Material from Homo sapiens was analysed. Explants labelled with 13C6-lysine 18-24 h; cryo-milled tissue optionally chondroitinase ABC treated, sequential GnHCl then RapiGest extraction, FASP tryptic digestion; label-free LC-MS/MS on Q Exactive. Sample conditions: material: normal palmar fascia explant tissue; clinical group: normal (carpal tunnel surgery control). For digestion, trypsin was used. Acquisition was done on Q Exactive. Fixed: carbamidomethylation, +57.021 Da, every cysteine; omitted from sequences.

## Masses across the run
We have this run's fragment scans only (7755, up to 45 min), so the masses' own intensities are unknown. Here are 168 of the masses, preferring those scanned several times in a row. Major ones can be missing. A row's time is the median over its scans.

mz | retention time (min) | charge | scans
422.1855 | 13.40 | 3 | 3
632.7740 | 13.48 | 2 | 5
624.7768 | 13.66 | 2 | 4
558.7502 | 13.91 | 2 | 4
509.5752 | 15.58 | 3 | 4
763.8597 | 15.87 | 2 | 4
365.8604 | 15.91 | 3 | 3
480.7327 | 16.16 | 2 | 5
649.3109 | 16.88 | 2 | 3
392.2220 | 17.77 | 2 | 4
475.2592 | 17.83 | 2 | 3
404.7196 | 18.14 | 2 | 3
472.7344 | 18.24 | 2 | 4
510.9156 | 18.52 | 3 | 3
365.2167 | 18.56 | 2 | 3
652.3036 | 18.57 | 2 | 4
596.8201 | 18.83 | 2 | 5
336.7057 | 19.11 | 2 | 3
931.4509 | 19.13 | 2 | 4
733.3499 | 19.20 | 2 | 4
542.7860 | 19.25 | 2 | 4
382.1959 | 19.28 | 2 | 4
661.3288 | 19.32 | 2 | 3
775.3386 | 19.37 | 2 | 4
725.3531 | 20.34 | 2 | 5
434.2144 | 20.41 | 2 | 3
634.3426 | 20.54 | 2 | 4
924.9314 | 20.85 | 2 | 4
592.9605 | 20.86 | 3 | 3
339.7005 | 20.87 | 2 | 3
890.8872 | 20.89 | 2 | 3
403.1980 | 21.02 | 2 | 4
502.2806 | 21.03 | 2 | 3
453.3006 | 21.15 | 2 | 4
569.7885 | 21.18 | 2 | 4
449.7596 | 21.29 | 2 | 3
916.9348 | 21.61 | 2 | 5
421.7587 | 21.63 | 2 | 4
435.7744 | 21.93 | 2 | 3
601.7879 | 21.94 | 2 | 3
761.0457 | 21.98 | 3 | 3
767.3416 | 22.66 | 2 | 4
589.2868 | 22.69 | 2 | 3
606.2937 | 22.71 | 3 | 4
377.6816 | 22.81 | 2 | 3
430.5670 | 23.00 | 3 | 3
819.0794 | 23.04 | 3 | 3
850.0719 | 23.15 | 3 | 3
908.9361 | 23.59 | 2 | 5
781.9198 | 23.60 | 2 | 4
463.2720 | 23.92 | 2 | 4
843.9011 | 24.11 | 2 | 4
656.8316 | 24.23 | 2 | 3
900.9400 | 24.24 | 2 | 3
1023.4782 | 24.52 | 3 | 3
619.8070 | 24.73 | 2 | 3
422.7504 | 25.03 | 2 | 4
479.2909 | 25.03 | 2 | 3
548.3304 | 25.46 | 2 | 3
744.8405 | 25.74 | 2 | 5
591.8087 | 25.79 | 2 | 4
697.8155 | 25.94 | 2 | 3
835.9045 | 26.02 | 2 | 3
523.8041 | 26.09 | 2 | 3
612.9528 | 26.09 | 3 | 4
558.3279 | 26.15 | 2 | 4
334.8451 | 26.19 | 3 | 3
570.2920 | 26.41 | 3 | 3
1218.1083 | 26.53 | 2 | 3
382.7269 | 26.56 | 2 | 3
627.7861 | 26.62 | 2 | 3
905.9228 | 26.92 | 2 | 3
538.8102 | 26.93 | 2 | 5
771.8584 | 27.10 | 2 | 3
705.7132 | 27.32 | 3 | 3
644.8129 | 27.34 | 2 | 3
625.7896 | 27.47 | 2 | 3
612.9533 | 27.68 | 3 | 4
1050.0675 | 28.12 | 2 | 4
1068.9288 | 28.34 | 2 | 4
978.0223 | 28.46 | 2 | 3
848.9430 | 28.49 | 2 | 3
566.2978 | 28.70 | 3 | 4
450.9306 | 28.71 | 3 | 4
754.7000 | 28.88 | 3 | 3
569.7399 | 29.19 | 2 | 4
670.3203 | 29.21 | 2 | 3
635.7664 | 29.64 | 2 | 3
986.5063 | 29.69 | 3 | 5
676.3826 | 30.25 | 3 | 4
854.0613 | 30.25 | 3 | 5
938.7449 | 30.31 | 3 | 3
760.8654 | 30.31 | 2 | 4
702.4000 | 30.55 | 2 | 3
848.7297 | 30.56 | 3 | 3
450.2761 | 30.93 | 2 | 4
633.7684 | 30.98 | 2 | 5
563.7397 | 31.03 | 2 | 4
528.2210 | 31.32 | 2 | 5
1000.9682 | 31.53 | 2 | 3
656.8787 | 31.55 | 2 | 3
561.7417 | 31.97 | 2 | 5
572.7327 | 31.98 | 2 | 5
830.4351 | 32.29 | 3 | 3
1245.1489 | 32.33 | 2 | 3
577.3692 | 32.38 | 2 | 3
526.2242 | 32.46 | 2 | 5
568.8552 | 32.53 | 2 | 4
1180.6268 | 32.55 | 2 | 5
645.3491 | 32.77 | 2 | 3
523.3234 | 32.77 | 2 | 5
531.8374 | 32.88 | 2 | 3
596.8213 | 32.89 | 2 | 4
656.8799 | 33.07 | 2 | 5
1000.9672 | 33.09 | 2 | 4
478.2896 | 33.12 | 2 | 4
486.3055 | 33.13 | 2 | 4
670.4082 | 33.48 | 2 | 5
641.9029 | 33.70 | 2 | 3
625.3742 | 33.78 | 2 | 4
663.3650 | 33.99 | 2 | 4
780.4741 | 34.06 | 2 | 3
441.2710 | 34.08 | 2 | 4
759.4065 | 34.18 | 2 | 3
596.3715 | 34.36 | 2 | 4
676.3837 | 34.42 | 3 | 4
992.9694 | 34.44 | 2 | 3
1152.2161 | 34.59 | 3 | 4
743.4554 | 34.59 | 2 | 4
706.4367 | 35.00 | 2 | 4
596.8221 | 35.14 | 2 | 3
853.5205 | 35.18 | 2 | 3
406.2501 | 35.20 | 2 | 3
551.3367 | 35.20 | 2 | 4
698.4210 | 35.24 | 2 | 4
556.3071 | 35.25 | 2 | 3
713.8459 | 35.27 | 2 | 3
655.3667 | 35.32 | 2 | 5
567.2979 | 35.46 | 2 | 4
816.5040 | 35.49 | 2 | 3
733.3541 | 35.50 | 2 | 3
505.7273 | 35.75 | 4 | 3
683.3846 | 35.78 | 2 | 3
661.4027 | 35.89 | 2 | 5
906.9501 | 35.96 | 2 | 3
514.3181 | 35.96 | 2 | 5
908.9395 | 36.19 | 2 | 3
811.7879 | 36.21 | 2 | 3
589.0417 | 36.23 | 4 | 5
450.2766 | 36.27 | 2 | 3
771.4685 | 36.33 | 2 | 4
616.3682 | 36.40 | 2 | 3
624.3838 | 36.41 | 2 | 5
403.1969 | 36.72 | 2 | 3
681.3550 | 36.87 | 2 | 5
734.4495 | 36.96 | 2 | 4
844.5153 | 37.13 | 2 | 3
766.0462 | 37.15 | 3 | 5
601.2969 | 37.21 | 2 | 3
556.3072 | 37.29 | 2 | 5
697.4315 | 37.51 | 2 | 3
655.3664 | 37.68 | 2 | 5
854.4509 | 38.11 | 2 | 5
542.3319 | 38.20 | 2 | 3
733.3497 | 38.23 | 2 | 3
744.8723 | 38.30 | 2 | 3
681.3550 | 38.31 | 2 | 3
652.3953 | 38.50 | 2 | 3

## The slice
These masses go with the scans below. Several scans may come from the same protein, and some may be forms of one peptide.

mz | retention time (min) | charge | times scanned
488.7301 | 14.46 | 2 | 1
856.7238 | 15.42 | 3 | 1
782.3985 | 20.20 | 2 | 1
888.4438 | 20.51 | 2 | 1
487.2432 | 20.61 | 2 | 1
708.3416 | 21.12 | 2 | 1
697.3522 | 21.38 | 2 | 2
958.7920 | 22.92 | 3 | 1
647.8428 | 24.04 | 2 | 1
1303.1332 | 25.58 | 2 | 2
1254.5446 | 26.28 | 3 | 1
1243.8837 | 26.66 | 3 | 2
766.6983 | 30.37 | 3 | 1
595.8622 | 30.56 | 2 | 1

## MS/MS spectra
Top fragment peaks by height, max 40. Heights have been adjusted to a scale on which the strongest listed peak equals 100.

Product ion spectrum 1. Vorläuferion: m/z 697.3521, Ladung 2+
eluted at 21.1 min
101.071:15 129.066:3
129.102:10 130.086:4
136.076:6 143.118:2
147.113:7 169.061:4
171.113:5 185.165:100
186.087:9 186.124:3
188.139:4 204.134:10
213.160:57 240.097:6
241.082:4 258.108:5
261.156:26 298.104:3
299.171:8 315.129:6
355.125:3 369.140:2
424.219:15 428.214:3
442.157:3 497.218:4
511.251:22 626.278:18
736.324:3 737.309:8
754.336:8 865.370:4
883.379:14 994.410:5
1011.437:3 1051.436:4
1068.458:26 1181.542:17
Peptide candidates:
* IVLGQEQDSYGGK [99%]
Source protein: Serum amyloid P-component (APCS, P02743)
Labelled peaks:
  147.11 y1 +K
  204.13 y2 +G
  261.16 y3 +G
  424.22 y4 +Y
  511.25 y5 +S
  626.28 y6 +D
  754.34 y7 +Q
  883.38 y8 +E
  1011.44 y9 +Q
  1068.46 y10 +G
  1181.54 y11 +L
  213.16 b2 +IV
  129.10 y1-H2O
  130.09 y1-NH3
  186.12 y2-H2O
  736.32 y7-H2O
  737.31 y7-NH3
  865.37 y8-H2O
  994.41 y9-NH3
  497.22 y9-H2O^2
  1051.44 y10-NH3
  185.17 a2
  143.12 internal LG-CO
  171.11 internal LG
  186.09 internal GQ
  240.10 internal QE-H2O
  258.11 internal QE
  299.17 internal LGQ
  315.13 internal GQE
  428.21 internal LGQE
  101.07 imm. Q
  136.08 imm. Y

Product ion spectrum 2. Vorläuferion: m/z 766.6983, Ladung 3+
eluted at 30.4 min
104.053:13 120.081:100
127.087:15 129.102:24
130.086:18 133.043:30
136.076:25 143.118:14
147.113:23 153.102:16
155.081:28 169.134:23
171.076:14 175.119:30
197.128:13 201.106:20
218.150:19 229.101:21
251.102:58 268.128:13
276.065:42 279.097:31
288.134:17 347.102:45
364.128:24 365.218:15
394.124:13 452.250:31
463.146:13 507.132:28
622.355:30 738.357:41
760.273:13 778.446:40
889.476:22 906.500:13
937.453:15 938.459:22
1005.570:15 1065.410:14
Peptide candidates:
* CDACPVGFTGPMVQGVGISFAK [99%]
Source protein: Thrombospondin-4 (THBS4, P35443)
Labelled peaks:
  147.11 y1 +K
  218.15 y2 +A
  365.22 y3 +F
  452.25 y4 +S
  622.36 y6 +GI
  778.45 y8 +GV
  906.50 y9 +Q
  1005.57 y10 +V
  276.07 b2 +CD
  347.10 b3 +A
  507.13 b4 +C
  760.27 b7 +PVG
  1065.41 b10 +FTG
  129.10 y1-H2O
  130.09 y1-NH3
  889.48 y9-NH3
  133.04 a1
  127.09 internal GP-CO
  155.08 internal GP
  169.13 internal PV-CO
  197.13 internal PV
  201.11 internal PM-CO
  229.10 internal PM
  104.05 imm. M
  120.08 imm. F

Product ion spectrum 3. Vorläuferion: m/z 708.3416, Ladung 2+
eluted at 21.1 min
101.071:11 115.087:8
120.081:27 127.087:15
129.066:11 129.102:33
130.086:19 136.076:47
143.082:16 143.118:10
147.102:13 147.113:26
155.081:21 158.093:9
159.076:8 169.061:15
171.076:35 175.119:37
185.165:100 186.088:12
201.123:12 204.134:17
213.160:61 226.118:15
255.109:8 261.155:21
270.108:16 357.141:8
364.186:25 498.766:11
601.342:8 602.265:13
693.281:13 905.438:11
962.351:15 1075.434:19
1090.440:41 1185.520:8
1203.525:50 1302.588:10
Relative to scan 1, the neutral mass is about 21.98 Da heavier. Recurring here: scan 1's b2, y1, y2 and y3. Shifted by that mass: scan 1's y10 to 1090.44, y11 to 1203.53.
Peptide candidates:
* IVLGQEQDSYGGK + a sodium ion in place of a proton (+21.982 Da) (site open) [90%]
Source protein: Serum amyloid P-component (APCS, P02743)
Labelled peaks:
  147.11 y1 +K
  204.13 y2 +G
  261.16 y3 +G
  1090.44 y10
  1203.53 y11 +L
  602.27 y11^2
  1302.59 y12 +V
  213.16 b2 +IV
  905.44 b8
  129.10 y1-H2O
  130.09 y1-NH3
  1185.52 y11-H2O
  185.17 a2
  158.09 internal GQ-CO
  186.09 internal GQ
  101.07 imm. Q
  136.08 imm. Y

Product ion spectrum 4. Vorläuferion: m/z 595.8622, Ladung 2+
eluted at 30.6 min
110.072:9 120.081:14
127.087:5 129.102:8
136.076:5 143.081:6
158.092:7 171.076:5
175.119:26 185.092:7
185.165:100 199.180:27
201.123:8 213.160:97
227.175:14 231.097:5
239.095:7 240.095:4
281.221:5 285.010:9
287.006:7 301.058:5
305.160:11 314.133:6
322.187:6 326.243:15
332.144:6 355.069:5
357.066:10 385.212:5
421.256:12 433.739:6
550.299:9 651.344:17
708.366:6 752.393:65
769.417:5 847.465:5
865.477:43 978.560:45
Peptide candidates:
* VLLLTTEVFR [99%]
Source protein: Angiopoietin-related protein 5 (ANGPTL5, Q86XS5)
Labelled peaks:
  175.12 y1 +R
  322.19 y2 +F
  421.26 y3 +V
  550.30 y4 +E
  651.34 y5 +T
  752.39 y6 +T
  865.48 y7 +L
  978.56 y8 +L
  213.16 b2 +VL
  326.24 b3 +L
  158.09 y1-NH3
  305.16 y2-NH3
  847.47 y7-H2O
  185.17 a2
  199.18 internal LL-CO
  227.18 internal LL
  231.10 internal TE
  314.13 internal TTE-H2O
  332.14 internal TTE
  120.08 imm. F

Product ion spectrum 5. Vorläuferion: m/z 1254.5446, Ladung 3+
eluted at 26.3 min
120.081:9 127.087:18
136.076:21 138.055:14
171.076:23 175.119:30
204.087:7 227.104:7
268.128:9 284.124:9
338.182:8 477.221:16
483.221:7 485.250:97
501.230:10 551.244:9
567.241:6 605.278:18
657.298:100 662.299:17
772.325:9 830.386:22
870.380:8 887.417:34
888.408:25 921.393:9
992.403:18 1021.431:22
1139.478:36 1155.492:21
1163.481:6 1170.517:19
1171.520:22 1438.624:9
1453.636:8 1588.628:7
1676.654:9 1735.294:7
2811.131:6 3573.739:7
Peptide candidates:
* GPQGHQGPAGP[Oxidation]P[Oxidation]GP[Oxidation]P[Oxidation]GPP[Oxidation]GP[Oxidation]PGVSGGGYDFGYDGDFYR [15%]
* GPQGHQGPAGP[Oxidation]P[Oxidation]GP[Oxidation]P[Oxidation]GP[Oxidation]PGPP[Oxidation]GVSGGGYDFGYDGDFYR [15%]
* anything else [70%]
Source protein: Collagen alpha-2(I) chain (COL1A2, P08123), if the peptide is right
Labelled peaks for the leading candidate:
  175.12 y1 +R
  338.18 y2 +Y
  485.25 y3 +F
  657.30 y5 +GD
  772.33 y6 +D
  992.40 y8 +GY
  1139.48 y9 +F
  1588.63 y14
  1021.43 y19^2
  477.22 b5
  605.28 b6 +Q
  662.30 b7 +G
  830.39 b9 +PA
  887.42 b10 +G
  1170.52 b13 +P[Oxidation]P[Oxidation]G
  1453.64 b16 +P[Oxidation]P[Oxidation]G
  870.38 b10-NH3
  127.09 a2
  171.08 internal GP[Oxidation]
  227.10 internal P[Oxidation]P[Oxidation]
  268.13 internal P[Oxidation]GP
  284.12 internal GP[Oxidation]P[Oxidation]
  551.24 internal P[Oxidation]GP[Oxidation]P[Oxidation]GP
  567.24 internal P[Oxidation]P[Oxidation]GP[Oxidation]P[Oxidation]G
  120.08 imm. F
  136.08 imm. Y
  1171.52 b13 13C

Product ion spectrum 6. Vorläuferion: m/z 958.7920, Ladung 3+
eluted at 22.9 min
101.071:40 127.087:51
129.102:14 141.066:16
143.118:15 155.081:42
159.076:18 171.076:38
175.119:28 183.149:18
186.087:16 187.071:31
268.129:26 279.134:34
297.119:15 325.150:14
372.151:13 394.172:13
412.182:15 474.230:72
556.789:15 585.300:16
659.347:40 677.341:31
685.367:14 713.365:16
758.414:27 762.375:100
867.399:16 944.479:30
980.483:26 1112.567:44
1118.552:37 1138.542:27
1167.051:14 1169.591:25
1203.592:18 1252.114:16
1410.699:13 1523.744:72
Peptide candidates:
* GEQGPP[Oxidation]GPP[Oxidation]GFQGLP[Oxidation]GPSGPAGEVGKP[Oxidation]GER [35%]
* anything else [65%]
Source protein: Collagen alpha-2(I) chain (COL1A2, P08123), if the peptide is right
Labelled peaks:
  175.12 y1 +R
  474.23 y4 +P[Oxidation]GE
  659.35 y6 +GK
  758.41 y7 +V
  944.48 y9 +GE
  1112.57 y11 +PA
  556.79 y11^2
  1169.59 y12 +G
  585.30 y12^2
  677.34 y14^2 +PS
  1410.70 y15 +G
  1523.74 y16 +P[Oxidation]
  762.38 y16^2
  1118.55 y23^2
  1203.59 y25^2 +P[Oxidation]G
  1252.11 y26^2 +P
  187.07 b2 +GE
  372.15 b4 +QG
  1138.54 y24-NH3^2
  297.12 b3-H2O
  159.08 a2
  127.09 internal GP-CO
  155.08 internal GP
  171.08 internal P[Oxidation]G
  186.09 internal QG
  268.13 internal GPP[Oxidation]
  325.15 internal GPP[Oxidation]G
  412.18 internal EQGP
  101.07 imm. Q

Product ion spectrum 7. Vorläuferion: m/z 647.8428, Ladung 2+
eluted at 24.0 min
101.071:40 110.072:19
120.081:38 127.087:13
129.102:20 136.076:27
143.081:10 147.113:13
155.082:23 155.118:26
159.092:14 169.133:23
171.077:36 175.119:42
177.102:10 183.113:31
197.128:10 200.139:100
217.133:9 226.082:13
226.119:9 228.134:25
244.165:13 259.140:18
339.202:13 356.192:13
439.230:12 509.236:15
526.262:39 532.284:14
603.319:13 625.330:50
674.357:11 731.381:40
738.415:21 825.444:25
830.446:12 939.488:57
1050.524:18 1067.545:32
Peptide candidates:
* NLQNSIVSYTR [99%]
Source protein: Angiopoietin-related protein 5 (ANGPTL5, Q86XS5)
Labelled peaks:
  175.12 y1 +R
  439.23 y3 +YT
  526.26 y4 +S
  625.33 y5 +V
  738.42 y6 +I
  825.44 y7 +S
  939.49 y8 +N
  1067.55 y9 +Q
  228.13 b2 +NL
  356.19 b3 +Q
  259.14 y2-NH3
  509.24 y4-NH3
  1050.52 y9-NH3
  200.14 a2
  101.07 imm. Q
  136.08 imm. Y

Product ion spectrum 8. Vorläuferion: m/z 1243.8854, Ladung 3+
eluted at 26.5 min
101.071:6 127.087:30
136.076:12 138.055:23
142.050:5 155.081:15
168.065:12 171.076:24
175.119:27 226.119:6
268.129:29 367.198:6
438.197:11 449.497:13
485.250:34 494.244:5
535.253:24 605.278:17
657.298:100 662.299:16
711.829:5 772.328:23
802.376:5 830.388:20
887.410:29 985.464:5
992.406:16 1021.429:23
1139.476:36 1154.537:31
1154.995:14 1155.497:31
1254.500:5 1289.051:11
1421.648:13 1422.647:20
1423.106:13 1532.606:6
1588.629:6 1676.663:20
Peptide candidates:
* GPQGHQGPAGPP[Oxidation]GPP[Oxidation]GP[Oxidation]PGPP[Oxidation]GVSGGGYDFGYDGDFYR [20%]
* GPQGHQGPAGPP[Oxidation]GP[Oxidation]PGPP[Oxidation]GPP[Oxidation]GVSGGGYDFGYDGDFYR [20%]
* anything else [60%]
Source protein: Collagen alpha-2(I) chain (COL1A2, P08123), if the peptide is right
Labelled peaks for the leading candidate:
  175.12 y1 +R
  485.25 y3 +FY
  657.30 y5 +GD
  772.33 y6 +D
  992.41 y8 +GY
  1139.48 y9 +F
  1254.50 y10 +D
  1588.63 y14
  1021.43 y19^2
  1155.00 y22^2 +P[Oxidation]PG
  155.08 b2 +GP
  605.28 b6
  662.30 b7 +G
  830.39 b9 +PA
  887.41 b10 +G
  1154.54 b13 +PP[Oxidation]G
  1421.65 b16 +PP[Oxidation]G
  127.09 a2
  171.08 internal P[Oxidation]G
  226.12 internal PQ
  268.13 internal GPP[Oxidation]
  367.20 internal PP[Oxidation]GV
  438.20 internal P[Oxidation]GPP[Oxidation]G
  535.25 internal PP[Oxidation]GPP[Oxidation]G
  101.07 imm. Q
  136.08 imm. Y
  1155.50 y22^2 13C
  1422.65 b16 13C

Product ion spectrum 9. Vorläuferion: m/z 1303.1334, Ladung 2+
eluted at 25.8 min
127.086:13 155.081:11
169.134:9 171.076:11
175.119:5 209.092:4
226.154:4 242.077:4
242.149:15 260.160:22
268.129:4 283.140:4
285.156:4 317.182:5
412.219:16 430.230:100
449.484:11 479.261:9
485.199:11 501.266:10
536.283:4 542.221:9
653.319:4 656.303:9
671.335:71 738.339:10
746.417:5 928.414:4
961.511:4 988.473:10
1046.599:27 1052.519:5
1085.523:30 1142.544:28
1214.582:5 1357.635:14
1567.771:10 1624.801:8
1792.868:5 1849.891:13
Peptide candidates:
* GSDGSVGPVGPAGPIGSAGPP[Oxidation]GFP[Oxidation]GAP[Oxidation]GP[Oxidation]K [40%]
* anything else [60%]
Source protein: Collagen alpha-2(I) chain (COL1A2, P08123), if the peptide is right
Labelled peaks:
  260.16 y2 +P[Oxidation]K
  317.18 y3 +G
  430.23 y4 +P[Oxidation]
  501.27 y5 +A
  671.34 y7 +P[Oxidation]G
  988.47 y10 +P[Oxidation]GF
  1085.52 y11 +P
  1142.54 y12 +G
  1357.64 y15 +GSA
  1567.77 y17 +PI
  1624.80 y18 +G
  1792.87 y20 +PA
  1849.89 y21 +G
  242.15 y2-H2O
  412.22 y4-H2O
  242.08 b3-H2O
  485.20 b6-H2O
  542.22 b7-H2O
  738.34 b9-H2O
  127.09 internal GP-CO
  155.08 internal GP
  171.08 internal P[Oxidation]G
  268.13 internal GPP[Oxidation]
  283.14 internal GPAG
  479.26 internal PVGPAG

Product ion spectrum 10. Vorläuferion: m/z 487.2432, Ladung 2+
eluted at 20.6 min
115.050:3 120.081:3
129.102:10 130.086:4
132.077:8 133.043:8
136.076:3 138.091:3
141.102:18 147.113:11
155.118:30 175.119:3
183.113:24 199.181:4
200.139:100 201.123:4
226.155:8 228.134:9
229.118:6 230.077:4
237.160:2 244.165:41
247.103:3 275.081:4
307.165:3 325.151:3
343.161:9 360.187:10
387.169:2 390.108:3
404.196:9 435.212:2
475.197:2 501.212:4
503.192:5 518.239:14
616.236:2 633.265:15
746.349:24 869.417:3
Peptide candidates:
* NILDNCPK [99%]
Source protein: Thrombospondin-4 (THBS4, P35443)
Labelled peaks:
  147.11 y1 +K
  244.17 y2 +P
  404.20 y3 +C
  518.24 y4 +N
  633.27 y5 +D
  746.35 y6 +L
  228.13 b2 +NI
  129.10 y1-H2O
  130.09 y1-NH3
  226.16 y2-H2O
  387.17 y3-NH3
  501.21 y4-NH3
  616.24 y5-NH3
  200.14 a2
  201.12 internal LD-CO
  229.12 internal LD
  230.08 internal DN
  275.08 internal NC
  343.16 internal LDN
  390.11 internal DNC
  503.19 internal LDNC
  133.04 imm. C(cam)

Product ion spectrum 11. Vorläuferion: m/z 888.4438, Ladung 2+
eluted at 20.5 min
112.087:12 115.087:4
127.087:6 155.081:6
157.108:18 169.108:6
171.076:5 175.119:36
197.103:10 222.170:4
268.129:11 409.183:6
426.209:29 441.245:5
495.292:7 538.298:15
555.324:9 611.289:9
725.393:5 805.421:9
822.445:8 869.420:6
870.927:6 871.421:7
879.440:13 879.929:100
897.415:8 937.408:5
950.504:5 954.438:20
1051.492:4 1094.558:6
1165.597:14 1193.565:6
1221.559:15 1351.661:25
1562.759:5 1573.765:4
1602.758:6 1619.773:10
Peptide candidates:
* RGPNGEAGSAGPP[Oxidation]GPP[Oxidation]GLR [70%]
* anything else [30%]
Source protein: Collagen alpha-2(I) chain (COL1A2, P08123), if the peptide is right
Labelled peaks:
  175.12 y1 +R
  555.32 y5
  725.39 y7 +P[Oxidation]G
  822.45 y8 +P
  950.50 y10 +AG
  1094.56 y12 +GS
  1165.60 y13 +A
  1351.66 y15 +GE
  1562.76 y17 +PN
  1619.77 y18 +G
  611.29 b6
  897.42 b10
  954.44 b11 +G
  1051.49 b12 +P
  1221.56 b14 +P[Oxidation]G
  157.11 y1-H2O
  441.25 y4-NH3
  538.30 y5-NH3
  805.42 y8-NH3
  1602.76 y18-NH3
  197.10 b2-NH3
  937.41 b11-NH3
  869.42 a10
  1193.57 a14
  879.44 precursor-H2O^2
  879.93 precursor-NH3^2
  127.09 internal GP-CO
  155.08 internal GP
  171.08 internal P[Oxidation]G
  268.13 internal GPP[Oxidation]
  112.09 imm. R-NH3

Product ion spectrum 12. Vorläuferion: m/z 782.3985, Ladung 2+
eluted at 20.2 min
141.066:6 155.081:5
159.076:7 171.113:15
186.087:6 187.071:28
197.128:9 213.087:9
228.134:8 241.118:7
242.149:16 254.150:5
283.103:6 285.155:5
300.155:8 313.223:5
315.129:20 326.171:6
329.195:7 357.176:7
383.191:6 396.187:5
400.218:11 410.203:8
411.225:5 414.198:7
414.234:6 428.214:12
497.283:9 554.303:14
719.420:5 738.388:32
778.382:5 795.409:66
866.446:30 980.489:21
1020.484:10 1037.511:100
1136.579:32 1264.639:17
Peptide candidates:
* GEIGAVGNAGP[Oxidation]AGPAGPR [75%]
* anything else [25%]
Source protein: Collagen alpha-2(I) chain (COL1A2, P08123), if the peptide is right
Labelled peaks:
  329.20 y3 +GPR
  497.28 y5 +PA
  554.30 y6 +G
  738.39 y8 +P[Oxidation]A
  795.41 y9 +G
  866.45 y10 +A
  980.49 y11 +N
  1037.51 y12 +G
  1136.58 y13 +V
  1264.64 y15 +GA
  187.07 b2 +GE
  300.16 b3 +I
  357.18 b4 +G
  428.21 b5 +A
  778.38 y9-NH3
  1020.48 y12-NH3
  410.20 b5-H2O
  159.08 a2
  400.22 a5
  155.08 internal GP
  171.11 internal IG
  186.09 internal NA
  228.13 internal GAV
  242.15 internal IGA
  285.16 internal GAVG

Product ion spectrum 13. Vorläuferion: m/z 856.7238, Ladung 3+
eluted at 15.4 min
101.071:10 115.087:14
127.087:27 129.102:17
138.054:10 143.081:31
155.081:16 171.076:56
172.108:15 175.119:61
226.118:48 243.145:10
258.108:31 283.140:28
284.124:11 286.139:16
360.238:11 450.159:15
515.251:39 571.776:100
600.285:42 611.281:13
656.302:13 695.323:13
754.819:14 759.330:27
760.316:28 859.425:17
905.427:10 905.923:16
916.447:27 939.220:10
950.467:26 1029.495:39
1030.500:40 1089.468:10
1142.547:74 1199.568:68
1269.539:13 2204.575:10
Peptide candidates:
* GESGNKGEP[Oxidation]GSAGPQGP[Oxidation]P[Oxidation]GPSGEEGKR [35%]
* anything else [65%]
Source protein: Collagen alpha-2(I) chain (COL1A2, P08123), if the peptide is right
Labelled peaks:
  175.12 y1 +R
  360.24 y3 +GK
  859.43 y8
  916.45 y9 +G
  1029.50 y10 +P[Oxidation]
  515.25 y10^2
  1142.55 y11 +P[Oxidation]
  571.78 y11^2
  1199.57 y12 +G
  600.29 y12^2
  905.43 y19^2
  759.33 b8
  172.11 y3-NH3^2
  127.09 internal GP-CO
  143.08 internal P[Oxidation]G-CO
  155.08 internal GP
  171.08 internal P[Oxidation]G
  226.12 internal PQ
  243.15 internal NK
  258.11 internal P[Oxidation]GS
  283.14 internal GPQ
  284.12 internal GP[Oxidation]P[Oxidation]
  101.07 imm. Q
  905.92 y19^2 13C
  1030.50 y10 13C

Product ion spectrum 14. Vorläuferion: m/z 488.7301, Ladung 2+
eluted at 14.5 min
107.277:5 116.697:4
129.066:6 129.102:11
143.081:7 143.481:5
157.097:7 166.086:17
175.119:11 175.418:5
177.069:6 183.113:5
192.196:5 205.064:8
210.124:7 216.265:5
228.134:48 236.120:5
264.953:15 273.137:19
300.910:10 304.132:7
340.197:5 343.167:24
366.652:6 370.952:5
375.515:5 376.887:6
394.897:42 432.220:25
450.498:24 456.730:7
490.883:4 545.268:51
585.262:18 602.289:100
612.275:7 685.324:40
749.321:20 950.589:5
Peptide candidates:
* AGVM[Oxidation]GP[Oxidation]P[Oxidation]GSR [75%]
* anything else [25%]
Source protein: Collagen alpha-2(I) chain (COL1A2, P08123), if the peptide is right
Labelled peaks:
  175.12 y1 +R
  432.22 y4 +P[Oxidation]GS
  545.27 y5 +P[Oxidation]
  273.14 y5^2
  602.29 y6 +G
  749.32 y7 +M[Oxidation]
  129.07 b2 +AG
  228.13 b3 +V
  585.26 y6-NH3
  685.32 y7-CH4SO
  366.65 y7-NH3^2
  210.12 b3-H2O
  456.73 precursor-CH4SO^2
  129.10 internal GV-CO
  157.10 internal GV
  177.07 internal M[Oxidation]G-CO
  205.06 internal M[Oxidation]G
  304.13 internal GVM[Oxidation]

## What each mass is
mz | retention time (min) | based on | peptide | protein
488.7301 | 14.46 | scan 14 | AGVM[Oxidation]GP[Oxidation]P[Oxidation]GSR (uncertain) | COL1A2, if the peptide is right
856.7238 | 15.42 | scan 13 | GESGNKGEP[Oxidation]GSAGPQGP[Oxidation]P[Oxidation]GPSGEEGKR (only a guess) | COL1A2, if the peptide is right
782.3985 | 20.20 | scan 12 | GEIGAVGNAGP[Oxidation]AGPAGPR (uncertain) | COL1A2, if the peptide is right
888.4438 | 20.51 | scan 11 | RGPNGEAGSAGPP[Oxidation]GPP[Oxidation]GLR (uncertain) | COL1A2, if the peptide is right
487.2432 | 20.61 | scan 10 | NILDNCPK | THBS4
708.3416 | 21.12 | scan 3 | IVLGQEQDSYGGK with a sodium ion in place of a proton (+21.982 Da) (unlocalised) | APCS
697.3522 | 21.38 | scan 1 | IVLGQEQDSYGGK | APCS
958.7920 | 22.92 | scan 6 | GEQGPP[Oxidation]GPP[Oxidation]GFQGLP[Oxidation]GPSGPAGEVGKP[Oxidation]GER (only a guess) | COL1A2, if the peptide is right
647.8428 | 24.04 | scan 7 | NLQNSIVSYTR | ANGPTL5
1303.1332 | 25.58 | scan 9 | GSDGSVGPVGPAGPIGSAGPP[Oxidation]GFP[Oxidation]GAP[Oxidation]GP[Oxidation]K (only a guess) | COL1A2, if the peptide is right
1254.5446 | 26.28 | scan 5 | GPQGHQGPAGP[Oxidation]P[Oxidation]GP[Oxidation]P[Oxidation]GPP[Oxidation]GP[Oxidation]PGVSGGGYDFGYDGDFYR (only a guess) | COL1A2, if the peptide is right
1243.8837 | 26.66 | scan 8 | GPQGHQGPAGPP[Oxidation]GPP[Oxidation]GP[Oxidation]PGPP[Oxidation]GVSGGGYDFGYDGDFYR (only a guess) | COL1A2, if the peptide is right
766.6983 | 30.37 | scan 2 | CDACPVGFTGPMVQGVGISFAK | THBS4
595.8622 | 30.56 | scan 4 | VLLLTTEVFR | ANGPTL5

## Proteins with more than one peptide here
- Scans 2 and 10: 2 peptides of Thrombospondin-4 (THBS4, P35443). These scans cover residues 350-371 and 577-584 of its 961 residues.
- Scans 4 and 7: 2 peptides of Angiopoietin-related protein 5 (ANGPTL5, Q86XS5). These scans cover residues 82-92 and 123-132 of its 388 residues.